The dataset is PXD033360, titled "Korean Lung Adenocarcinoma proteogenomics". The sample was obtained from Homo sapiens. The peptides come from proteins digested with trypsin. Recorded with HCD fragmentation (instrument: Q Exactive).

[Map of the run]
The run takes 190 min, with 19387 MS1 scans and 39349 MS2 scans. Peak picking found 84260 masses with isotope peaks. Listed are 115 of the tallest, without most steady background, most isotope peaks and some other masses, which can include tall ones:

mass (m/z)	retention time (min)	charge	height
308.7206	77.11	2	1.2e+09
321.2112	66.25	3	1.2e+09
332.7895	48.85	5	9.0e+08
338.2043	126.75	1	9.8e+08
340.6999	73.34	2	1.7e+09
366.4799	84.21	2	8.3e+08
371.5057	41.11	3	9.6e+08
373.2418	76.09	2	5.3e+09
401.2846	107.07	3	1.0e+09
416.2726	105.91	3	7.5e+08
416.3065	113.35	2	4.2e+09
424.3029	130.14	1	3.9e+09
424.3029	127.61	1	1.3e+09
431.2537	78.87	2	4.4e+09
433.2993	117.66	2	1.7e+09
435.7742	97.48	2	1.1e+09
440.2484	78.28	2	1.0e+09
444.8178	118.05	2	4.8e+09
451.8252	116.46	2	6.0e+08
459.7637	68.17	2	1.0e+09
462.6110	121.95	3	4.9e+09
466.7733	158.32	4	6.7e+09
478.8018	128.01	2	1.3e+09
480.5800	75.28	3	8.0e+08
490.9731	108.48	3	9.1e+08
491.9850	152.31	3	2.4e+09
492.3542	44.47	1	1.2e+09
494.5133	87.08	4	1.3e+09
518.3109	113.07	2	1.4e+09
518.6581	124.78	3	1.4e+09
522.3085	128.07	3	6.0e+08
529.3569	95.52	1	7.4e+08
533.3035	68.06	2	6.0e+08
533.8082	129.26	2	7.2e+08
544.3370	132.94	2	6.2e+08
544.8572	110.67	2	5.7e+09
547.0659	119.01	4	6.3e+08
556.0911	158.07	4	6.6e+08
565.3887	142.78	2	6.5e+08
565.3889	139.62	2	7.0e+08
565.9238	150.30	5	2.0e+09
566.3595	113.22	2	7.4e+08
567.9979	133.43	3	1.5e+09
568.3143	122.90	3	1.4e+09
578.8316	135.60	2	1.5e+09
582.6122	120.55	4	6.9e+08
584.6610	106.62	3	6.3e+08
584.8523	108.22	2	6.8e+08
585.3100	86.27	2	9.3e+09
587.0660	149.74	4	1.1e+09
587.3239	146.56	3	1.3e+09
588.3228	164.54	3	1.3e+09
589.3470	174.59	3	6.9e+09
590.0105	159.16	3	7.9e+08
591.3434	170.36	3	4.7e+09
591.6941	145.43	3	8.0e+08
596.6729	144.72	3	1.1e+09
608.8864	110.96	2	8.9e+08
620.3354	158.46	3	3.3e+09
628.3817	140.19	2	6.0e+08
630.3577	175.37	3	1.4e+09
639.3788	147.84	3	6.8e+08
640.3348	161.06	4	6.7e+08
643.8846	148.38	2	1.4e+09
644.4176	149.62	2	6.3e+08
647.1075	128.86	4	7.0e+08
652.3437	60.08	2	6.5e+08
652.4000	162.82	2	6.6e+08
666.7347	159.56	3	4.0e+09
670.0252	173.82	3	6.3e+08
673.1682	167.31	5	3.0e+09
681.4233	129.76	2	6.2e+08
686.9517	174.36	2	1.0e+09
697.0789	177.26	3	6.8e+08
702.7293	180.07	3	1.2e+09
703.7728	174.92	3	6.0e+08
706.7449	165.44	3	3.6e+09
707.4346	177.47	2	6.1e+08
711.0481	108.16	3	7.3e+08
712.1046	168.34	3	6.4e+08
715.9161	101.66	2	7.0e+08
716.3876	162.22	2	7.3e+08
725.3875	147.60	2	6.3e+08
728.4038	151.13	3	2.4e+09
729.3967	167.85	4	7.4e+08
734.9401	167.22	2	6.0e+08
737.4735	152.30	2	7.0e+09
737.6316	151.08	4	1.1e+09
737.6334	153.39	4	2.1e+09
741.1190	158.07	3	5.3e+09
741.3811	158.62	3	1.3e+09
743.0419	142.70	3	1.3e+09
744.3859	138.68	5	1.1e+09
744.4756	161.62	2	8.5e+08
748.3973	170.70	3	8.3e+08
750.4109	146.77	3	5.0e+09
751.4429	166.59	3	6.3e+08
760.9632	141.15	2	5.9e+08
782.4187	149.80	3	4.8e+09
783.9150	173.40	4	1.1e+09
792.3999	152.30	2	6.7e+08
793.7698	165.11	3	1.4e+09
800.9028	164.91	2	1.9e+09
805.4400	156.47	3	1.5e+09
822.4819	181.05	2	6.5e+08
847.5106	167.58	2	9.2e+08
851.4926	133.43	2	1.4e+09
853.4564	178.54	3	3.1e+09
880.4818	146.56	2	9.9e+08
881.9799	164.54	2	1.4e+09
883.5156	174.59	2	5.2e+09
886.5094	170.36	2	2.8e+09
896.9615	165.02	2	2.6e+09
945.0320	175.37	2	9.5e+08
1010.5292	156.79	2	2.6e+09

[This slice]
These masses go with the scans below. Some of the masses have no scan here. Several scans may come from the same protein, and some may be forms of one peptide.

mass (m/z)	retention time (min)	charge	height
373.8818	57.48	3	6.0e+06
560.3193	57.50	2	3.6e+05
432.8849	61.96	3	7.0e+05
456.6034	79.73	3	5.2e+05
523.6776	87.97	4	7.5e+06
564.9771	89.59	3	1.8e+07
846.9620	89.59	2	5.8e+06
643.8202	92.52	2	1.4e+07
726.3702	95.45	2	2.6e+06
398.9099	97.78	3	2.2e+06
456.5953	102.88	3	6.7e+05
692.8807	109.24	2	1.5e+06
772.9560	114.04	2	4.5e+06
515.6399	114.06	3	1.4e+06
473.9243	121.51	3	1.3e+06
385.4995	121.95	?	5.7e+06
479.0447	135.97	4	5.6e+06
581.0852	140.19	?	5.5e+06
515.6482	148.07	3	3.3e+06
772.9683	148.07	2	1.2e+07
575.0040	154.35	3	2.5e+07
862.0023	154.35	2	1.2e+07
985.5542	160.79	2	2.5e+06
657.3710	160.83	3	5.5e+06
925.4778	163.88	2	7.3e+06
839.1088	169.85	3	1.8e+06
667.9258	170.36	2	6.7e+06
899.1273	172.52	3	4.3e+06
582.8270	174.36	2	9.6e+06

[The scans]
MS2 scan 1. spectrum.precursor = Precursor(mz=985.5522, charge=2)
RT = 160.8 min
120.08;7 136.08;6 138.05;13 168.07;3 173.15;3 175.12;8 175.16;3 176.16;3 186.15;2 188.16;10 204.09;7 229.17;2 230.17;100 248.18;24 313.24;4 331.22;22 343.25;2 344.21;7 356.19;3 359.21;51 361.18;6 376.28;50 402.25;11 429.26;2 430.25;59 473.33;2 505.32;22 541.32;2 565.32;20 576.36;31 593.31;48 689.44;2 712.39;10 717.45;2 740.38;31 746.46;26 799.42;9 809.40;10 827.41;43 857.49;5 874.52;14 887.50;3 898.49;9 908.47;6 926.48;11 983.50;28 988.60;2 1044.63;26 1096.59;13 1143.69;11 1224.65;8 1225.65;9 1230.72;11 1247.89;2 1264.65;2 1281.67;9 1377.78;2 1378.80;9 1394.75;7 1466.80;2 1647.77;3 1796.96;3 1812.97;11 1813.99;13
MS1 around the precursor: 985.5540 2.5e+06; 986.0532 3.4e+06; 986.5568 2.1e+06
ID: [+229.1629]-EAYFSVGLQGIAEK[+229.1629], probability 99%
Peaks accounted for: y1 (376.28), y2 (505.32), y3 (576.36), y4 (689.44), y5 (746.46), y6 (874.52), y8 (1044.63), y9 (1143.69), y10 (1230.72), y11 (1377.78), b1 (359.21), b2 (430.25), b3 (593.31), b4 (740.38), b5 (827.41), b6 (926.48), b7 (983.50), b8 (1096.59), b9 (1224.65), b10 (1281.67), b11 (1394.75), y6-NH3 (857.49), b5-H2O (809.40), b6-H2O (908.47), b10-NH3 (1264.65), a1 (331.22), a2 (402.25), a3 (565.32), a4 (712.39), a5 (799.42), a6 (898.49), internal-GLQG (356.19), immonium F (120.08), immonium Y (136.08), tag ion (230.17), b9 iso1 (1225.65)

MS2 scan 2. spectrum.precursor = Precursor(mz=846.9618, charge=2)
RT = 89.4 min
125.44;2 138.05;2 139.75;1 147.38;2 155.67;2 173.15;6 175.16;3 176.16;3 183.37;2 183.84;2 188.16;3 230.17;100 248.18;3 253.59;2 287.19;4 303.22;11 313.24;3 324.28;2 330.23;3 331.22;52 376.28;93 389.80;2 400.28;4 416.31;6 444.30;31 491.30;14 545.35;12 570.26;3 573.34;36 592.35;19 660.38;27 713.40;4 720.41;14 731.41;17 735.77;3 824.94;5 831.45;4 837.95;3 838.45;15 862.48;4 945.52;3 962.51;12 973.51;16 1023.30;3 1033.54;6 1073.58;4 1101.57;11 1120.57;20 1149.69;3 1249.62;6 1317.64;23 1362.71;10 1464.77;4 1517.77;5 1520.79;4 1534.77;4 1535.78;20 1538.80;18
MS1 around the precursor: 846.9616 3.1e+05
ID: [+229.1629]-TIESANQQTDK[+229.1629], probability 99%
Peaks accounted for: y1 (376.28), y2 (491.30), y3 (592.35), y4 (720.41), y6 (962.51), y7 (1033.54), y8 (1120.57), y9 (1249.62), y10 (1362.71), b1 (331.22), b2 (444.30), b3 (573.34), b4 (660.38), b5 (731.41), b7 (973.51), b8 (1101.57), b10 (1317.64), y5-NH3 (831.45), b5-H2O (713.40), a1 (303.22), a2 (416.31), a3 (545.35), a7 (945.52), a8 (1073.58), prec-H2O^2 (837.95), prec-NH3^2 (838.45), tag ion (230.17)

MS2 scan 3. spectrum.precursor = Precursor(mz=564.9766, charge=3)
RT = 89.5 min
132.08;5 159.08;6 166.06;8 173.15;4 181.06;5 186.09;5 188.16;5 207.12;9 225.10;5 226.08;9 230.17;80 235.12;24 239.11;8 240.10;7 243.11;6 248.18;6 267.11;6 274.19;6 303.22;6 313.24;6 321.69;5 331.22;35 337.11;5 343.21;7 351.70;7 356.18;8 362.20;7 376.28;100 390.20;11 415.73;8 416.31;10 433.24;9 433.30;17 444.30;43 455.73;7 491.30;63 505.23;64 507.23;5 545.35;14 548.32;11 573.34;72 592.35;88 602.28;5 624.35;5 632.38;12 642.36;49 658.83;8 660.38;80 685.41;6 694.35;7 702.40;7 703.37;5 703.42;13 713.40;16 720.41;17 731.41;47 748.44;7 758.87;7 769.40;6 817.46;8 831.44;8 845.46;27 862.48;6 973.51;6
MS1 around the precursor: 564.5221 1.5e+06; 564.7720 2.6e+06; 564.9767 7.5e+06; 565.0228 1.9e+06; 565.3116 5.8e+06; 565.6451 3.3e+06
Same neutral mass as scan 2, in a different charge state and at about the same time. Recurring here: that scan's b3, b4, b5, b7, y1, y2, y3 and y4.
ID: [+229.1629]-TIESANQQTDK[+229.1629], probability 99%
Peaks accounted for: y1 (376.28), y2 (491.30), y3 (592.35), y4 (720.41), b1 (331.22), b2 (444.30), b3 (573.34), b4 (660.38), b5 (731.41), b6 (845.46), b7 (973.51), y4-H2O (702.40), y4-H2O^2 (351.70), y5-NH3 (831.44), y5-H2O^2 (415.73), b4-H2O (642.36), b5-H2O (713.40), a1 (303.22), a2 (416.31), a3 (545.35), a4 (632.38), a5 (703.42), a6 (817.46), internal-SA (159.08), internal-AN (186.09), internal-NQ (243.11), tag ion (230.17)

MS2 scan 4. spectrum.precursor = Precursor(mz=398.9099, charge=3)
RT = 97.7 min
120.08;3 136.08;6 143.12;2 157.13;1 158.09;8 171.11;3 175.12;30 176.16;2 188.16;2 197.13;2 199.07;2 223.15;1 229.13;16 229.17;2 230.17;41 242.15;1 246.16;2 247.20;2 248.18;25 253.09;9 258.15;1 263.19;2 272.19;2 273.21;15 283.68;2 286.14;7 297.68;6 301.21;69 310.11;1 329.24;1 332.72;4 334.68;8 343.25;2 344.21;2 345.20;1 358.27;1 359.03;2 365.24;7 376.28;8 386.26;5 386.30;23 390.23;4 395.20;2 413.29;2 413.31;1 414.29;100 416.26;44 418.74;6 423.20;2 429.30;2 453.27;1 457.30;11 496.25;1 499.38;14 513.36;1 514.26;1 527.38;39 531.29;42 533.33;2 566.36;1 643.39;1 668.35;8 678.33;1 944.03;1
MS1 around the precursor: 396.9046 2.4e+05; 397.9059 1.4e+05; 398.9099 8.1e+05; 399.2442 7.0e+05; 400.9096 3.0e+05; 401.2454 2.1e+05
ID: [+229.1629]-ALIHDGLAR, probability 99%
Peaks accounted for: y1 (175.12), y2 (246.16), y4 (416.26), y5 (531.29), y6 (668.35), y6^2 (334.68), b1 (301.21), b2 (414.29), b3 (527.38), b4^2 (332.72), b5^2 (390.23), b6^2 (418.74), y1-NH3 (158.09), y2-NH3 (229.13), y5-NH3 (514.26), a1 (273.21), a2 (386.30), a3 (499.38), internal-GL-CO (143.12), internal-GL (171.11), internal-GLA (242.15), internal-HD (253.09), internal-DGL (286.14), internal-HDG (310.11), internal-IHDG (423.20), tag ion (230.17)

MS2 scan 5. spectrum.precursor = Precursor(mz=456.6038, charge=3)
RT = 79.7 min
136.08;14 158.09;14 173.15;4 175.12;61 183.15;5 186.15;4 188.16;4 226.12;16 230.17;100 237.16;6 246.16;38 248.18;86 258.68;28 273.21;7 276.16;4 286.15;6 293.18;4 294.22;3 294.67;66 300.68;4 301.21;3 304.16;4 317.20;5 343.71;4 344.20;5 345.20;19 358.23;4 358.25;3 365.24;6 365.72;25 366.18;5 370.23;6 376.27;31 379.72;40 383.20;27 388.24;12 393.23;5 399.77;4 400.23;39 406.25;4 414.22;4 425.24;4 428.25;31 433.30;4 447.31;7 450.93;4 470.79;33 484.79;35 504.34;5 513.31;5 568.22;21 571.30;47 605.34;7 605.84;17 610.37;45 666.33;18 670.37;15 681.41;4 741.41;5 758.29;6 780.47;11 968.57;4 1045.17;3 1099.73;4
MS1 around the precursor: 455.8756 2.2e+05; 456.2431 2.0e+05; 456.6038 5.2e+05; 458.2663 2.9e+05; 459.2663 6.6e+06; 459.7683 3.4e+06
ID: [+229.1629]-SRDVAPLPQR, probability 99%
Peaks accounted for: y1 (175.12), y3 (400.23), y4 (513.31), y5 (610.37), y6 (681.41), y7 (780.47), b1 (317.20), b2^2 (237.16), b3^2 (294.67), b4^2 (344.20), b5^2 (379.72), b6^2 (428.25), b7 (968.57), b7^2 (484.79), y1-NH3 (158.09), y2-NH3 (286.15), y3-NH3 (383.20), b3-NH3 (571.30), b4-NH3 (670.37), b5-NH3 (741.41), prec-NH3^3 (450.93), internal-PQ (226.12), tag ion (230.17)

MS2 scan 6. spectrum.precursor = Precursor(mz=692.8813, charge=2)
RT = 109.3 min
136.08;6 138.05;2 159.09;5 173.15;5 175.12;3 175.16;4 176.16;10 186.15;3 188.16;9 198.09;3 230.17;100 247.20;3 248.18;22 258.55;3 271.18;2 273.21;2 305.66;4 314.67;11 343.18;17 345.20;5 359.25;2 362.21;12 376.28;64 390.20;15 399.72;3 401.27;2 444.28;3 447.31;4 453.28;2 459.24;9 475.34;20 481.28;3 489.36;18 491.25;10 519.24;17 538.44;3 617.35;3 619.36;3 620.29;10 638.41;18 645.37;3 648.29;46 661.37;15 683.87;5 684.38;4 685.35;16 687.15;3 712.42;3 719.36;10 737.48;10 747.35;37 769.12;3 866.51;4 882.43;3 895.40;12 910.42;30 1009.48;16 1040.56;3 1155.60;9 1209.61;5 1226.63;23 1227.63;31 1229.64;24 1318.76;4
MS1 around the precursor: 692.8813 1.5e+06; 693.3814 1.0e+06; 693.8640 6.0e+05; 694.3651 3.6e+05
ID: [+229.1629]-C[+57.0215]EEVYVK[+229.1629], probability 99%
Peaks accounted for: y1 (376.28), y2 (475.34), y3 (638.41), y4 (737.48), y5 (866.51), b1 (390.20), b2 (519.24), b3 (648.29), b4 (747.35), b5 (910.42), b6 (1009.48), y1-NH3 (359.25), a1 (362.21), a2 (491.25), a3 (620.29), a4 (719.36), a5 (882.43), prec-H2O^2 (683.87), immonium Y (136.08), tag ion (230.17)

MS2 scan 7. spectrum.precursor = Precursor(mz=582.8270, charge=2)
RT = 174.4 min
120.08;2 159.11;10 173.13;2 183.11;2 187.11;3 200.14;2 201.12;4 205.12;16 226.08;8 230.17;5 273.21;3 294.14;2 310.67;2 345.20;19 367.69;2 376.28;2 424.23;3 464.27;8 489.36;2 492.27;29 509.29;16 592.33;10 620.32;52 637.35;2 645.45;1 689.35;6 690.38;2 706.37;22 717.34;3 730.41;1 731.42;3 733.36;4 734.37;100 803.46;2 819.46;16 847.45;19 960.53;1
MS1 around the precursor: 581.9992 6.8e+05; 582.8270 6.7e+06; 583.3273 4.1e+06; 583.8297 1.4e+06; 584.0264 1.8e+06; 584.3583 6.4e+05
ID: [+229.1629]-DFQNLLSV, probability 99%
Peaks accounted for: y2 (205.12), b1 (345.20), b2 (492.27), b3 (620.32), b4 (734.37), b5 (847.45), b6 (960.53), y2-H2O (187.11), b4-NH3 (717.34), a2 (464.27), a3 (592.33), a4 (706.37), a5 (819.46), internal-LS-CO (173.13), internal-LS-H2O (183.11), internal-LS (201.12), immonium F (120.08), tag ion (230.17)

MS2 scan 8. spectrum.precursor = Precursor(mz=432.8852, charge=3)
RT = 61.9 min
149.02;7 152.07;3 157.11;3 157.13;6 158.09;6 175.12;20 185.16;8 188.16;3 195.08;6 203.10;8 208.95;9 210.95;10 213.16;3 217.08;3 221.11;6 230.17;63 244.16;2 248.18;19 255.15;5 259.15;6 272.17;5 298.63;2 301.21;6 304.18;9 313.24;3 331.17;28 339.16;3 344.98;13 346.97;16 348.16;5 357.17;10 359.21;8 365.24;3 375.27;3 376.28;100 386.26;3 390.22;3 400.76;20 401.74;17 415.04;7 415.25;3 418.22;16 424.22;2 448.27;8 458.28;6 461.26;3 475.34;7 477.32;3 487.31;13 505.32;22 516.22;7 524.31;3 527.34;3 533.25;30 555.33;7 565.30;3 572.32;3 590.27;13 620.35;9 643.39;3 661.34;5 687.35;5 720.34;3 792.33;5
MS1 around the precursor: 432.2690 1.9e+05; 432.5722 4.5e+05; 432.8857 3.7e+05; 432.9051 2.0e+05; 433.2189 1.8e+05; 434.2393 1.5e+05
ID: RFNDGSDEK[+229.1629], probability 99%
Peaks accounted for: y1 (376.28), y2 (505.32), y3 (620.35), b2 (304.18), b3 (418.22), b4 (533.25), b5 (590.27), b6^2 (339.16), b7 (792.33), y2-H2O (487.31), y2-H2O^2 (244.16), b4-NH3 (516.22), a3 (390.22), tag ion (230.17)

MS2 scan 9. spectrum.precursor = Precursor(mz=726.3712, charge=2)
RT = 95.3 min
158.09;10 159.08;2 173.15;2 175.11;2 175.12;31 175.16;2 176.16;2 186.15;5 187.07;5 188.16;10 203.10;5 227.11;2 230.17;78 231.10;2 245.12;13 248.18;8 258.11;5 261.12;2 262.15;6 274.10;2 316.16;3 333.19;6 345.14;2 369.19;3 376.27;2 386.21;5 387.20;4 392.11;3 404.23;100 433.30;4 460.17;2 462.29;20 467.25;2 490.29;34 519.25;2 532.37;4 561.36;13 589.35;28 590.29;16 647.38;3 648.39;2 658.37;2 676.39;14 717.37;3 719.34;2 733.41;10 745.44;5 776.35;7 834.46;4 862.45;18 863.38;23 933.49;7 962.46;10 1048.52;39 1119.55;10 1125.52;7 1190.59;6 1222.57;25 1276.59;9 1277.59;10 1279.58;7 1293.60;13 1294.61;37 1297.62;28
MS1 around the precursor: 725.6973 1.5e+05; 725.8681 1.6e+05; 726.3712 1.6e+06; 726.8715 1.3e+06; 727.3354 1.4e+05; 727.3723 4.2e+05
ID: [+229.1629]-PYVSGEADAASR, probability 99%
Peaks accounted for: y1 (175.12), y2 (262.15), y3 (333.19), y4 (404.23), y5 (519.25), y6 (590.29), y7 (719.34), y8 (776.35), y9 (863.38), y10 (962.46), y11 (1125.52), b2 (490.29), b3 (589.35), b4 (676.39), b5 (733.41), b6 (862.45), b7 (933.49), b8 (1048.52), b9 (1119.55), b10 (1190.59), y1-NH3 (158.09), y2-NH3 (245.12), y3-NH3 (316.16), y4-H2O (386.21), y4-NH3 (387.20), b4-H2O (658.37), a2 (462.29), a3 (561.36), a4 (648.39), a6 (834.46), prec-H2O^2 (717.37), internal-AS (159.08), internal-GE (187.07), internal-GEA (258.11), internal-SGE (274.10), internal-SGEA (345.14), tag ion (230.17)

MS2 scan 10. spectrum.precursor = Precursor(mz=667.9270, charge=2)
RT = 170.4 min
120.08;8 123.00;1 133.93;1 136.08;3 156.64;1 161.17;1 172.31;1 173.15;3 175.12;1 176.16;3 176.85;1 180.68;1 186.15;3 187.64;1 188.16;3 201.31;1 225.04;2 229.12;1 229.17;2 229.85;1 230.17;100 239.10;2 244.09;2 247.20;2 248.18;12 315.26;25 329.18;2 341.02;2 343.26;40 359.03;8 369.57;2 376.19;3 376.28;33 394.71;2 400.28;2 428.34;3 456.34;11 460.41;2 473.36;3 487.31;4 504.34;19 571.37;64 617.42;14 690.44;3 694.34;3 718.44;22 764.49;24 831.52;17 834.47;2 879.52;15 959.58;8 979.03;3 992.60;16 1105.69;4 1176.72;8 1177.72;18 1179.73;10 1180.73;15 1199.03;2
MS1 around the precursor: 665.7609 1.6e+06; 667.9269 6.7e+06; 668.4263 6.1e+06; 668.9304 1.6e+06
ID: [+229.1629]-LLDFLQK[+229.1629], probability 99%
Peaks accounted for: y1 (376.28), y2 (504.34), y3 (617.42), y4 (764.49), y5 (879.52), y6 (992.60), b1 (343.26), b2 (456.34), b3 (571.37), b4 (718.44), b5 (831.52), b6 (959.58), y2-NH3 (487.31), a1 (315.26), a2 (428.34), a4 (690.44), internal-LD (229.12), internal-LDF (376.19), immonium F (120.08), tag ion (230.17)

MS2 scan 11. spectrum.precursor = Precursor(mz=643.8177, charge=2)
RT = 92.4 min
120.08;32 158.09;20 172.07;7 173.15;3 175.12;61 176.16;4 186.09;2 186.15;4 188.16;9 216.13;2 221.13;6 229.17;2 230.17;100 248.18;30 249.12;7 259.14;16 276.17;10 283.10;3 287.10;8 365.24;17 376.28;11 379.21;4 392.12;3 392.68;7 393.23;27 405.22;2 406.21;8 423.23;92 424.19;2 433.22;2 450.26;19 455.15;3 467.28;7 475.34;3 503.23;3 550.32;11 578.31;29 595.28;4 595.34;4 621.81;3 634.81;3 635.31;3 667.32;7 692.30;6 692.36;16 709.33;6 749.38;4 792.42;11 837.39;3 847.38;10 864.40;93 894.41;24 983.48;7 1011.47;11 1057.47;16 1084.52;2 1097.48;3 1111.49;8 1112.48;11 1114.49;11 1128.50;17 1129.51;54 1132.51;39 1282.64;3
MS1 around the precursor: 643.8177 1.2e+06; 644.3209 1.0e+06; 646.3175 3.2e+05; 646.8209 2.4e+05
ID: [+229.1629]-YGQNGDFTR, probability 99%
Peaks accounted for: y1 (175.12), y2 (276.17), y3 (423.23), y5 (595.28), y6 (709.33), y7 (837.39), y8 (894.41), b1 (393.23), b2 (450.26), b3 (578.31), b4 (692.36), b5 (749.38), b6 (864.40), b7 (1011.47), y1-NH3 (158.09), y2-NH3 (259.14), y3-H2O (405.22), y3-NH3 (406.21), y6-NH3 (692.30), b6-NH3 (847.38), a1 (365.24), a3 (550.32), a7 (983.48), prec-H2O^2 (634.81), prec-NH3^2 (635.31), internal-NG (172.07), internal-GQ (186.09), internal-FT-CO (221.13), internal-FT (249.12), internal-NGD (287.10), immonium F (120.08), tag ion (230.17)

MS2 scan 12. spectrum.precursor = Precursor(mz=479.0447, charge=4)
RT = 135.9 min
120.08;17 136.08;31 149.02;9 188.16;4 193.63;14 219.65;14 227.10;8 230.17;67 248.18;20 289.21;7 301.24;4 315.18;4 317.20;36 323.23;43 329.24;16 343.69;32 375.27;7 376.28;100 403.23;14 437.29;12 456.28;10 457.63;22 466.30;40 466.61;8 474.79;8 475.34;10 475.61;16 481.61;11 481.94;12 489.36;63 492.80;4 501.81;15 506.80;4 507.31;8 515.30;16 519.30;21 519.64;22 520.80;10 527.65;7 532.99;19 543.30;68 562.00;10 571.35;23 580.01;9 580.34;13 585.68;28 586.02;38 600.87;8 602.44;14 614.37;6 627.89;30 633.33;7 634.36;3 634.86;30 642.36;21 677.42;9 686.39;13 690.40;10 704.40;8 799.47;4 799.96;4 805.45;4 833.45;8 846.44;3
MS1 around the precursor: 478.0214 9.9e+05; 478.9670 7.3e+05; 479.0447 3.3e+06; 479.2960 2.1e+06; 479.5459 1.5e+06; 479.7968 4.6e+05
ID: [+229.1629]-SPEVLREIDRLK[+229.1629], probability 99%
Peaks accounted for: y1 (376.28), y2 (489.36), y3^2 (323.23), y5^2 (437.29), y6^2 (501.81), y9^3 (457.63), y11^3 (532.99), b1 (317.20), b3 (543.30), b4 (642.36), b6^2 (456.28), b7^2 (520.80), b9^2 (634.86), b10^3 (475.61), y6-H2O^2 (492.80), y7-NH3^2 (571.35), y8-NH3^2 (627.89), y9-NH3^2 (677.42), b10-NH3^2 (704.40), a1 (289.21), a3 (515.30), a4 (614.37), prec-NH3^4 (474.79), internal-PE (227.10), tag ion (230.17)

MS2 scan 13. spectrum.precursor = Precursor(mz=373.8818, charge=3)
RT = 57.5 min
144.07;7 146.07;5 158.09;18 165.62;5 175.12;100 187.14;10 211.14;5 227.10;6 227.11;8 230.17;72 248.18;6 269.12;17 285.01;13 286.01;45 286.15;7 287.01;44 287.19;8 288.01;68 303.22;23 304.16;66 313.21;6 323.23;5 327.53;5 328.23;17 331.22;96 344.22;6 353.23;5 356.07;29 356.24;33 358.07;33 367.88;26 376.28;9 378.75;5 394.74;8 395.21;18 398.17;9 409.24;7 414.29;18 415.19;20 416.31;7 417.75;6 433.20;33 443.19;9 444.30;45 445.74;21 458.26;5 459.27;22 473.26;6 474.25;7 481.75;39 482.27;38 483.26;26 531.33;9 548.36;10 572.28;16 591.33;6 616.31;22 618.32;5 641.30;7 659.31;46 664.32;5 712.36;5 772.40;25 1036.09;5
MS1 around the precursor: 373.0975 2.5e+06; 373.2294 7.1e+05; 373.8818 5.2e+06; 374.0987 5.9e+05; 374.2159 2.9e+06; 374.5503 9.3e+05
ID: [+229.1629]-TLSREER, probability 99%
Peaks accounted for: y1 (175.12), y2 (304.16), y3 (433.20), y6^2 (395.21), b1 (331.22), b2 (444.30), b3 (531.33), b4^2 (344.22), b6^2 (473.26), y1-NH3 (158.09), y2-H2O (286.15), y3-H2O (415.19), y4-NH3 (572.28), y5-NH3 (659.31), y6-NH3 (772.40), a1 (303.22), a2 (416.31), prec-H2O^3 (367.88), tag ion (230.17)

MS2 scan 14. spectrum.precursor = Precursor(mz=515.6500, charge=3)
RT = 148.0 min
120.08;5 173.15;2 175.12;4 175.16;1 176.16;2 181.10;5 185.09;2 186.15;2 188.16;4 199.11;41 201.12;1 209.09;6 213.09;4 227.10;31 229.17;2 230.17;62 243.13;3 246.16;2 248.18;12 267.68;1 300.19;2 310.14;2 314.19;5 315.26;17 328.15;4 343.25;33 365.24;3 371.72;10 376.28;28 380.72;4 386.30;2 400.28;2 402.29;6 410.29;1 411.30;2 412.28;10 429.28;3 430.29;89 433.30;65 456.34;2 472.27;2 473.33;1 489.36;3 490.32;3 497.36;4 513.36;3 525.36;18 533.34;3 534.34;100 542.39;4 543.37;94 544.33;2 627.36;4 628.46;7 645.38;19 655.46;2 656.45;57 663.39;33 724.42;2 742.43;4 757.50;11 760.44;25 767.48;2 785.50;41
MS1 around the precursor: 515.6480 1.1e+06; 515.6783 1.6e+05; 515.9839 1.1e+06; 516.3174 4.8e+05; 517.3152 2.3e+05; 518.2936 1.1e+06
ID: [+229.1629]-ISILEPETGK[+229.1629], probability 99%
Peaks accounted for: y1 (376.28), y2 (433.30), y3 (534.34), y3^2 (267.68), y4 (663.39), y5 (760.44), y5^2 (380.72), b1 (343.25), b2 (430.29), b3 (543.37), b4 (656.45), b5 (785.50), y4-H2O (645.38), y5-H2O (742.43), y5-H2O^2 (371.72), b2-H2O (412.28), b3-H2O (525.36), b5-H2O (767.48), a1 (315.26), a2 (402.29), a4 (628.46), a5 (757.50), internal-EP-CO (199.11), internal-SI (201.12), internal-EP-H2O (209.09), internal-EP (227.10), internal-LE (243.13), internal-PET-H2O (310.14), internal-PET (328.15), tag ion (230.17)

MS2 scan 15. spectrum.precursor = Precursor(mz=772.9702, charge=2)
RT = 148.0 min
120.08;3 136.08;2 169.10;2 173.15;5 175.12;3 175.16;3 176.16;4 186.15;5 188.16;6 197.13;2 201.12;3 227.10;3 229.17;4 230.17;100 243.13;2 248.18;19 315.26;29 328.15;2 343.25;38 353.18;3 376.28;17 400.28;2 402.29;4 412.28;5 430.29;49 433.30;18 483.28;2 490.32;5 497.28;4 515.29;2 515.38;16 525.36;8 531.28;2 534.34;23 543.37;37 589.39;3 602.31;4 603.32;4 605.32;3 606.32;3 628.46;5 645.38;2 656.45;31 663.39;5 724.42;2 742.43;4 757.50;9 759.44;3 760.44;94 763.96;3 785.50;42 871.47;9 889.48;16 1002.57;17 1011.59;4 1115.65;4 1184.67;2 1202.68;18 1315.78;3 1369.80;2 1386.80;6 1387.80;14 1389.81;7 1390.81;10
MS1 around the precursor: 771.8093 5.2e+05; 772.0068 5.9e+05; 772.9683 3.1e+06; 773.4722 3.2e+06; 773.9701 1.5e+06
Same neutral mass as scan 14, in a different charge state and at about the same time. Shared peaks include scan 14's b3, b4, b5, y1, y2, y3, y4 and y5.
ID: [+229.1629]-ISILEPETGK[+229.1629], probability 99%
Peaks accounted for: y1 (376.28), y2 (433.30), y3 (534.34), y4 (663.39), y5 (760.44), y6 (889.48), y7 (1002.57), y8 (1115.65), y9 (1202.68), b1 (343.25), b2 (430.29), b3 (543.37), b4 (656.45), b5 (785.50), b7 (1011.59), y4-H2O (645.38), y5-H2O (742.43), y6-H2O (871.47), y9-H2O (1184.67), b2-H2O (412.28), b3-H2O (525.36), a1 (315.26), a2 (402.29), a3 (515.38), a4 (628.46), a5 (757.50), prec-H2O^2 (763.96), internal-SI (201.12), internal-EP (227.10), internal-LE (243.13), internal-PET (328.15), tag ion (230.17)

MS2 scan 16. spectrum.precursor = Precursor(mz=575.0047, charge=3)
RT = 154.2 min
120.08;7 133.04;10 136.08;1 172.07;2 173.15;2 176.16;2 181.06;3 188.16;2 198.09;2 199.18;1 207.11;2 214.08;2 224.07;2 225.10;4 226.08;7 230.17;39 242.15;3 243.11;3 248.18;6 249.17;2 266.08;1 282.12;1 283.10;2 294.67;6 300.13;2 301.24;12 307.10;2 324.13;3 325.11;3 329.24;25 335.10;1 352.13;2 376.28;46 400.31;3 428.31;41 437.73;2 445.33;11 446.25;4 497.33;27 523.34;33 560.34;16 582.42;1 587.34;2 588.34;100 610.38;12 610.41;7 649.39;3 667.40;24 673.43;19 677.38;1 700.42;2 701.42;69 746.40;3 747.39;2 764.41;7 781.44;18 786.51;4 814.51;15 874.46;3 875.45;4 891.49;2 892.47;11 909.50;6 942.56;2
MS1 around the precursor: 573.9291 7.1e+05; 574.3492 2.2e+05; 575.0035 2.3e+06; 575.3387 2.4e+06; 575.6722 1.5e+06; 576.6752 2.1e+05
ID: [+229.1629]-VVC[+57.0215]LIQNGSFK[+229.1629], probability 99%
Peaks accounted for: y1 (376.28), y2 (523.34), y3 (610.38), y4 (667.40), y5 (781.44), y6 (909.50), b1 (329.24), b2 (428.31), b3 (588.34), b4 (701.42), b5 (814.51), b6 (942.56), y4-H2O (649.39), y5-NH3 (764.41), y6-H2O (891.49), y6-NH3 (892.47), y6-H2O^2 (446.25), a1 (301.24), a2 (400.31), a3 (560.34), a4 (673.43), a5 (786.51), internal-NG (172.07), internal-IQ (242.15), internal-QN (243.11), internal-QNG (300.13), immonium F (120.08), immonium C(cam) (133.04), tag ion (230.17)

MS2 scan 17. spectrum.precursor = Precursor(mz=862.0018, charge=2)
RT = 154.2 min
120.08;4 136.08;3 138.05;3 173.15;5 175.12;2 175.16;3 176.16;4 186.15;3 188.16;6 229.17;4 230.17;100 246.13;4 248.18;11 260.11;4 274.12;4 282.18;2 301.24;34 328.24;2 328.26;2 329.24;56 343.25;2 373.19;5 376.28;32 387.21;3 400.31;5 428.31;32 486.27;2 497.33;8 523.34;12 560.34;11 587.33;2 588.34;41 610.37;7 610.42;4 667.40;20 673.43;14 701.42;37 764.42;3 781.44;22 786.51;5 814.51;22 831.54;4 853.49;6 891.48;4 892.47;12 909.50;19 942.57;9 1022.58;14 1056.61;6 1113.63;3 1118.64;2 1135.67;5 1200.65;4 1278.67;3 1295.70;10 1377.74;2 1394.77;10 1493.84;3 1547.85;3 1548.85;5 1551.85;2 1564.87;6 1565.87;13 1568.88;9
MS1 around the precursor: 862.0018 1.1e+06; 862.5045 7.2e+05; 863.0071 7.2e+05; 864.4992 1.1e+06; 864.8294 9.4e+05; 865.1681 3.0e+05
The same neutral mass as scan 16, in a different charge state and at about the same time. Recurring here: scan 16's b5, b6, y1, y2, y3, y4, y5 and y6.
ID: [+229.1629]-VVC[+57.0215]LIQNGSFK[+229.1629], probability 99%
Peaks accounted for: y1 (376.28), y2 (523.34), y3 (610.37), y4 (667.40), y5 (781.44), y6 (909.50), y7 (1022.58), y8 (1135.67), y9 (1295.70), y10 (1394.77), b1 (329.24), b2 (428.31), b3 (588.34), b4 (701.42), b5 (814.51), b6 (942.57), b7 (1056.61), b8 (1113.63), b9 (1200.65), y5-NH3 (764.42), y6-H2O (891.48), y6-NH3 (892.47), y8-NH3 (1118.64), y9-NH3 (1278.67), y10-NH3 (1377.74), a1 (301.24), a2 (400.31), a3 (560.34), a4 (673.43), a5 (786.51), prec-NH3^2 (853.49), internal-C[+57.0215]L-CO (246.13), internal-VC[+57.0215] (260.11), internal-C[+57.0215]L (274.12), internal-VC[+57.0215]L (373.19), internal-C[+57.0215]LI (387.21), internal-VC[+57.0215]LI (486.27), immonium F (120.08), tag ion (230.17)

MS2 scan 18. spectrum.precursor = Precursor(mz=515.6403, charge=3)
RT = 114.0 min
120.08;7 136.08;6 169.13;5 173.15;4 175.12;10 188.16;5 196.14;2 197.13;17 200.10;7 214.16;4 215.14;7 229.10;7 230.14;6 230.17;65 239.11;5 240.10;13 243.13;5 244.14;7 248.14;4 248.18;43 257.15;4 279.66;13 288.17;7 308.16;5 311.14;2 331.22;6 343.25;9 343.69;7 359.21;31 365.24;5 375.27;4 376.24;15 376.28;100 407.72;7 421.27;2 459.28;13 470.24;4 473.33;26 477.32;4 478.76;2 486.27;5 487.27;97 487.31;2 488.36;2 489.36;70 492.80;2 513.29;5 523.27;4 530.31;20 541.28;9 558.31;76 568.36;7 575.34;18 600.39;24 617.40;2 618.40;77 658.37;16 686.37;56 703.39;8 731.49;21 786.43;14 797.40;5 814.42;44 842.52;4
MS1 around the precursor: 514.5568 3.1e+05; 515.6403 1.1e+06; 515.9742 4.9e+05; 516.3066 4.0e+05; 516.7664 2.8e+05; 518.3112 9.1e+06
ID: [+229.1629]-EQAQQIELK[+229.1629], probability 99%
Peaks accounted for: y1 (376.28), y2 (489.36), y3 (618.40), y4 (731.49), b1 (359.21), b2 (487.27), b3 (558.31), b4 (686.37), b5 (814.42), y3-H2O (600.39), y5-NH3 (842.52), y5-H2O^2 (421.27), b2-NH3 (470.24), b3-NH3 (541.28), b5-NH3 (797.40), a1 (331.22), a2 (459.28), a3 (530.31), a4 (658.37), a5 (786.43), internal-QA (200.10), internal-IE-CO (215.14), internal-IE (243.13), tag ion (230.17)

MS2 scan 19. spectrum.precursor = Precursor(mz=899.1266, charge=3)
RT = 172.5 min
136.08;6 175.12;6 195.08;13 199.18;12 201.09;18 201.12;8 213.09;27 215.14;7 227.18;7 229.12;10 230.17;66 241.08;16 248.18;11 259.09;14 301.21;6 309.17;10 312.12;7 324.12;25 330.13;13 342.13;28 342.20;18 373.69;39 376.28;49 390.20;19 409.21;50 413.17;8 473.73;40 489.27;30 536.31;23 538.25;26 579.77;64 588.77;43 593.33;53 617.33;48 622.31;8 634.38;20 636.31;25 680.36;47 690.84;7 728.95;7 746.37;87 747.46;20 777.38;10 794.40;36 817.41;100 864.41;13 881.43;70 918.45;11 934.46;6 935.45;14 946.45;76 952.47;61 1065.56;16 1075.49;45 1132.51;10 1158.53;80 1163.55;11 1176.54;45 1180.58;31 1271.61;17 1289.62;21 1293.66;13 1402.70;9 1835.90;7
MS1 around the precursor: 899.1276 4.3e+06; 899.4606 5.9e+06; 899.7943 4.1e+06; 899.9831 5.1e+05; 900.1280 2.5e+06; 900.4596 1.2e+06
ID: [+229.1629]-C[+57.0215]VQEAEETLLIDIASNSGC[+57.0215]K[+229.1629], probability 99%
Peaks accounted for: y1 (376.28), y2 (536.31), y3 (593.33), y4 (680.36), y5 (794.40), y6 (881.43), y7 (952.47), y8 (1065.56), y9 (1180.58), y10 (1293.66), b1 (390.20), b2 (489.27), b3 (617.33), b4 (746.37), b5 (817.41), b6 (946.45), b7 (1075.49), b8 (1176.54), b9 (1289.62), b10 (1402.70), y5-NH3 (777.38), y6-NH3 (864.41), y7-H2O (934.46), y7-NH3 (935.45), y9-NH3 (1163.55), b8-H2O (1158.53), b9-H2O (1271.61), a6 (918.45), internal-LL-CO (199.18), internal-EA (201.09), internal-ID-CO (201.12), internal-TL (215.14), internal-LL (227.18), internal-ID (229.12), internal-EE-H2O (241.08), internal-EE (259.09), internal-EAE-H2O (312.12), internal-EAE (330.13), internal-LID (342.20), tag ion (230.17)

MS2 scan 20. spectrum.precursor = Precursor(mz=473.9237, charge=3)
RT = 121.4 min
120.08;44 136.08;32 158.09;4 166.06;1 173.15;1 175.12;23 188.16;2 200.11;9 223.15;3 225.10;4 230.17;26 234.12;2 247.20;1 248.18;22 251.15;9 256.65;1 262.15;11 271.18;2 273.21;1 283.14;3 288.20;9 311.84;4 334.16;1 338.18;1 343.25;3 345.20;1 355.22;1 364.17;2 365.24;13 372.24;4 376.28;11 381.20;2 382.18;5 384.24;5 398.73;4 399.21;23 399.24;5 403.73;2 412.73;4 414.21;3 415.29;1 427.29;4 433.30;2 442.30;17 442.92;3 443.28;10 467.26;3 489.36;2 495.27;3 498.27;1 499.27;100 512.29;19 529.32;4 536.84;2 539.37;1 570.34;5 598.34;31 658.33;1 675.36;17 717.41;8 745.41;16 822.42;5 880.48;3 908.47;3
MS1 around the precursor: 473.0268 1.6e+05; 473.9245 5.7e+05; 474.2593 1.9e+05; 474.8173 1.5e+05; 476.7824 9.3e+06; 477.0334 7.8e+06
ID: [+229.1629]-PGDVFYLHSR, probability 99%
Peaks accounted for: y1 (175.12), y2 (262.15), y3 (399.21), y3^2 (200.11), y4 (512.29), y4^2 (256.65), y5 (675.36), y5^2 (338.18), y6 (822.42), b2 (384.24), b3 (499.27), b4 (598.34), b5 (745.41), b6 (908.47), y1-NH3 (158.09), y3-H2O (381.20), y3-NH3 (382.18), y4-NH3 (495.27), y5-NH3 (658.33), a4 (570.34), a5 (717.41), a6 (880.48), internal-LH-CO (223.15), internal-HS (225.10), internal-LH (251.15), internal-YLH (414.21), immonium F (120.08), immonium Y (136.08), tag ion (230.17)

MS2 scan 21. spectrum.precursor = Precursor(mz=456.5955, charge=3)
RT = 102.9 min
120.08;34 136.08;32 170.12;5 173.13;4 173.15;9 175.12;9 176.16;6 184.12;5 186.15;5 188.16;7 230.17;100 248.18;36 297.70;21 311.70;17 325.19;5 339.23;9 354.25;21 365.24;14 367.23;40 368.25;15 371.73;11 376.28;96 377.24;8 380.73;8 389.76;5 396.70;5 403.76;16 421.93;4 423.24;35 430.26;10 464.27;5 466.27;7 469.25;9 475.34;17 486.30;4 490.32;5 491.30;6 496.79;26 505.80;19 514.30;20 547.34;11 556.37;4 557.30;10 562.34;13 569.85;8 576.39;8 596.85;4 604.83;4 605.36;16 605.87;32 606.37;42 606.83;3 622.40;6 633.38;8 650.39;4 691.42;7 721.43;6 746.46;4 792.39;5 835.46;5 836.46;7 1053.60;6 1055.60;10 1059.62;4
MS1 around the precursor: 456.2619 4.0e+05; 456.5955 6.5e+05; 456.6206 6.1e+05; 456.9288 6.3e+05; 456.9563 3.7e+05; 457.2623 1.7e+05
ID: [+229.1629]-HFYDTVK[+229.1629], probability 99%
Peaks accounted for: y1 (376.28), y2 (475.34), y3 (576.39), y4 (691.42), b1 (367.23), b1^2 (184.12), b2 (514.30), b4 (792.39), b4^2 (396.70), a1 (339.23), a2 (486.30), immonium F (120.08), immonium Y (136.08), tag ion (230.17)

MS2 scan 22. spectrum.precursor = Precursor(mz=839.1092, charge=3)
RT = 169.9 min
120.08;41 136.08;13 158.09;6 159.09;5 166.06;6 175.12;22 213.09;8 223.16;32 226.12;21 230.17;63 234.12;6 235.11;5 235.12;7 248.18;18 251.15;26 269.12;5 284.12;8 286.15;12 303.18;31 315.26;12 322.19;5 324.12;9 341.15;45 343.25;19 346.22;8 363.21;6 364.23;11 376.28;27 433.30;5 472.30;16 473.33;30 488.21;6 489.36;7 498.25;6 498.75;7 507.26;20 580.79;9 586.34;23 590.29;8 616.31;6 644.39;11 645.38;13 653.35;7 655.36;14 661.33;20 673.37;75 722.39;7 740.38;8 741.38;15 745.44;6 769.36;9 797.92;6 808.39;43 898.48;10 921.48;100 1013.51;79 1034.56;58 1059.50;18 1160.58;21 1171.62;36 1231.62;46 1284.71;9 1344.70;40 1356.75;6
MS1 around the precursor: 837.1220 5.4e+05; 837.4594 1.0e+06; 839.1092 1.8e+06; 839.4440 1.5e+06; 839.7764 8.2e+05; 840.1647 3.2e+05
ID: [+229.1629]-IENSPQDFALHIIFATGEQR, probability 99%
Peaks accounted for: y1 (175.12), y2 (303.18), y5 (590.29), y6 (661.33), y7 (808.39), y8 (921.48), y9 (1034.56), y10 (1171.62), y11 (1284.71), b1 (343.25), b2 (472.30), b3 (586.34), b4 (673.37), b6 (898.48), b7 (1013.51), b8 (1160.58), b9 (1231.62), b10 (1344.70), b11^2 (741.38), b12^2 (797.92), y1-NH3 (158.09), y2-NH3 (286.15), b4-H2O (655.36), a1 (315.26), a4 (645.38), internal-LH-CO (223.16), internal-PQ (226.12), internal-LH (251.15), internal-ALH (322.19), internal-PQD (341.15), internal-LHI (364.23), internal-PQDF (488.21), immonium F (120.08), tag ion (230.17)

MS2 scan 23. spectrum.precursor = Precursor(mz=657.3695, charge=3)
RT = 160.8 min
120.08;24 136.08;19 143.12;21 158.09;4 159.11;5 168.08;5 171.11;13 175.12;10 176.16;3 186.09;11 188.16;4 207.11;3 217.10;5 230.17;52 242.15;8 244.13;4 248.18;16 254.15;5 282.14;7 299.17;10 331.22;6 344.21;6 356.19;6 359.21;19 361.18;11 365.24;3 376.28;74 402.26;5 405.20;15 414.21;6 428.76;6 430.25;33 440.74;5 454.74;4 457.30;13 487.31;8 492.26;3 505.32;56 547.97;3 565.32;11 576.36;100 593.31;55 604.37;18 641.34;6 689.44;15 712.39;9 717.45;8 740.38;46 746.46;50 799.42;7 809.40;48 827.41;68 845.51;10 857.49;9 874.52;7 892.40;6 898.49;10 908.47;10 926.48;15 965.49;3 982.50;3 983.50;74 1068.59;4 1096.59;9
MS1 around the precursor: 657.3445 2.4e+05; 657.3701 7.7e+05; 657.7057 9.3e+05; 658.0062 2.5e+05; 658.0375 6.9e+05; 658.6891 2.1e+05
Same neutral mass as scan 1, in a different charge state and at about the same time. Recurring here: that scan's b7, b8, y1, y2, y3, y4, y5 and y6.
ID: [+229.1629]-EAYFSVGLQGIAEK[+229.1629], probability 99%
Peaks accounted for: y1 (376.28), y2 (505.32), y3 (576.36), y4 (689.44), y5 (746.46), y6 (874.52), b1 (359.21), b2 (430.25), b3 (593.31), b4 (740.38), b5 (827.41), b6 (926.48), b7 (983.50), b8 (1096.59), y2-H2O (487.31), y6-NH3 (857.49), y6-H2O^2 (428.76), b5-H2O (809.40), b6-H2O (908.47), b7-H2O (965.49), a1 (331.22), a2 (402.26), a3 (565.32), a4 (712.39), a5 (799.42), a6 (898.49), a8 (1068.59), internal-GL-CO (143.12), internal-QG-CO (158.09), internal-GL (171.11), internal-QG (186.09), internal-LQ (242.15), internal-SVG (244.13), internal-GLQ (299.17), internal-GLQG (356.19), immonium F (120.08), immonium Y (136.08), tag ion (230.17)

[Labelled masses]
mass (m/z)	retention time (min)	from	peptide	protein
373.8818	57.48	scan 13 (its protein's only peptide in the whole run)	[+229.1629]-TLSREER	LANCL2 (rests on one peptide)
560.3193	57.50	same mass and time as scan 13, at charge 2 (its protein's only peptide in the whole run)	[+229.1629]-TLSREER	LANCL2 (rests on one peptide)
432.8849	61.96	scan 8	RFNDGSDEK[+229.1629]	ATP5F1A
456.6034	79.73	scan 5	[+229.1629]-SRDVAPLPQR	EVPL
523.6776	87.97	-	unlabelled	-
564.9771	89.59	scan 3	[+229.1629]-TIESANQQTDK[+229.1629]	SRP72
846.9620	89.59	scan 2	[+229.1629]-TIESANQQTDK[+229.1629]	SRP72
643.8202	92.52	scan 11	[+229.1629]-YGQNGDFTR	SRP72
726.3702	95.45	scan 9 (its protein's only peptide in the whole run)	[+229.1629]-PYVSGEADAASR	PPM1F (rests on one peptide)
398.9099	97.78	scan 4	[+229.1629]-ALIHDGLAR	RPS12
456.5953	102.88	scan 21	[+229.1629]-HFYDTVK[+229.1629]	SDHA
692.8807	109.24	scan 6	[+229.1629]-C[+57.0215]EEVYVK[+229.1629]	FLNC
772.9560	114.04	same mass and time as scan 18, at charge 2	[+229.1629]-EQAQQIELK[+229.1629]	PITRM1
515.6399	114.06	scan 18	[+229.1629]-EQAQQIELK[+229.1629]	PITRM1
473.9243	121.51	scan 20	[+229.1629]-PGDVFYLHSR	ATP5F1A
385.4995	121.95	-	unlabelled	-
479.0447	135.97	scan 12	[+229.1629]-SPEVLREIDRLK[+229.1629]	EVPL
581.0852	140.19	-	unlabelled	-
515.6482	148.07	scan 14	[+229.1629]-ISILEPETGK[+229.1629]	EVPL
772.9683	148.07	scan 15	[+229.1629]-ISILEPETGK[+229.1629]	EVPL
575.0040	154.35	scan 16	[+229.1629]-VVC[+57.0215]LIQNGSFK[+229.1629]	SRP72
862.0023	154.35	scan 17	[+229.1629]-VVC[+57.0215]LIQNGSFK[+229.1629]	SRP72
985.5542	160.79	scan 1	[+229.1629]-EAYFSVGLQGIAEK[+229.1629]	PITRM1
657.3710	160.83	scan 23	[+229.1629]-EAYFSVGLQGIAEK[+229.1629]	PITRM1
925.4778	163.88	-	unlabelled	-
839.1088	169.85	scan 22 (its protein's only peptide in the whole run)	[+229.1629]-IENSPQDFALHIIFATGEQR	RASSF6 (rests on one peptide)
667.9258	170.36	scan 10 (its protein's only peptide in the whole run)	[+229.1629]-LLDFLQK[+229.1629]	SUPT20H (rests on one peptide)
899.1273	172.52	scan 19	[+229.1629]-C[+57.0215]VQEAEETLLIDIASNSGC[+57.0215]K[+229.1629]	OCRL
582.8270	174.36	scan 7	[+229.1629]-DFQNLLSV	PITRM1

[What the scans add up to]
- Scans 1, 7, 18 and 23: 3 peptides of Presequence protease, mitochondrial (PITRM1, Q5JRX3). These scans cover residues 155-162, 386-399 and 634-642 of its 1037 residues.
- Scans 2, 3, 11, 16 and 17: 3 peptides of Signal recognition particle subunit SRP72 (SRP72, O76094). These scans cover residues 21-29, 52-62 and 100-110 of its 671 residues.
- Scans 5, 12, 14 and 15: 3 peptides of Envoplakin (EVPL, Q92817). These scans cover residues 399-408, 1263-1274 and 1686-1695 of its 2033 residues.
- Scans 8 and 20: 2 peptides of ATP synthase F(1) complex subunit alpha, mitochondrial (ATP5F1A, P25705). These scans cover residues 231-239 and 338-347 of its 553 residues.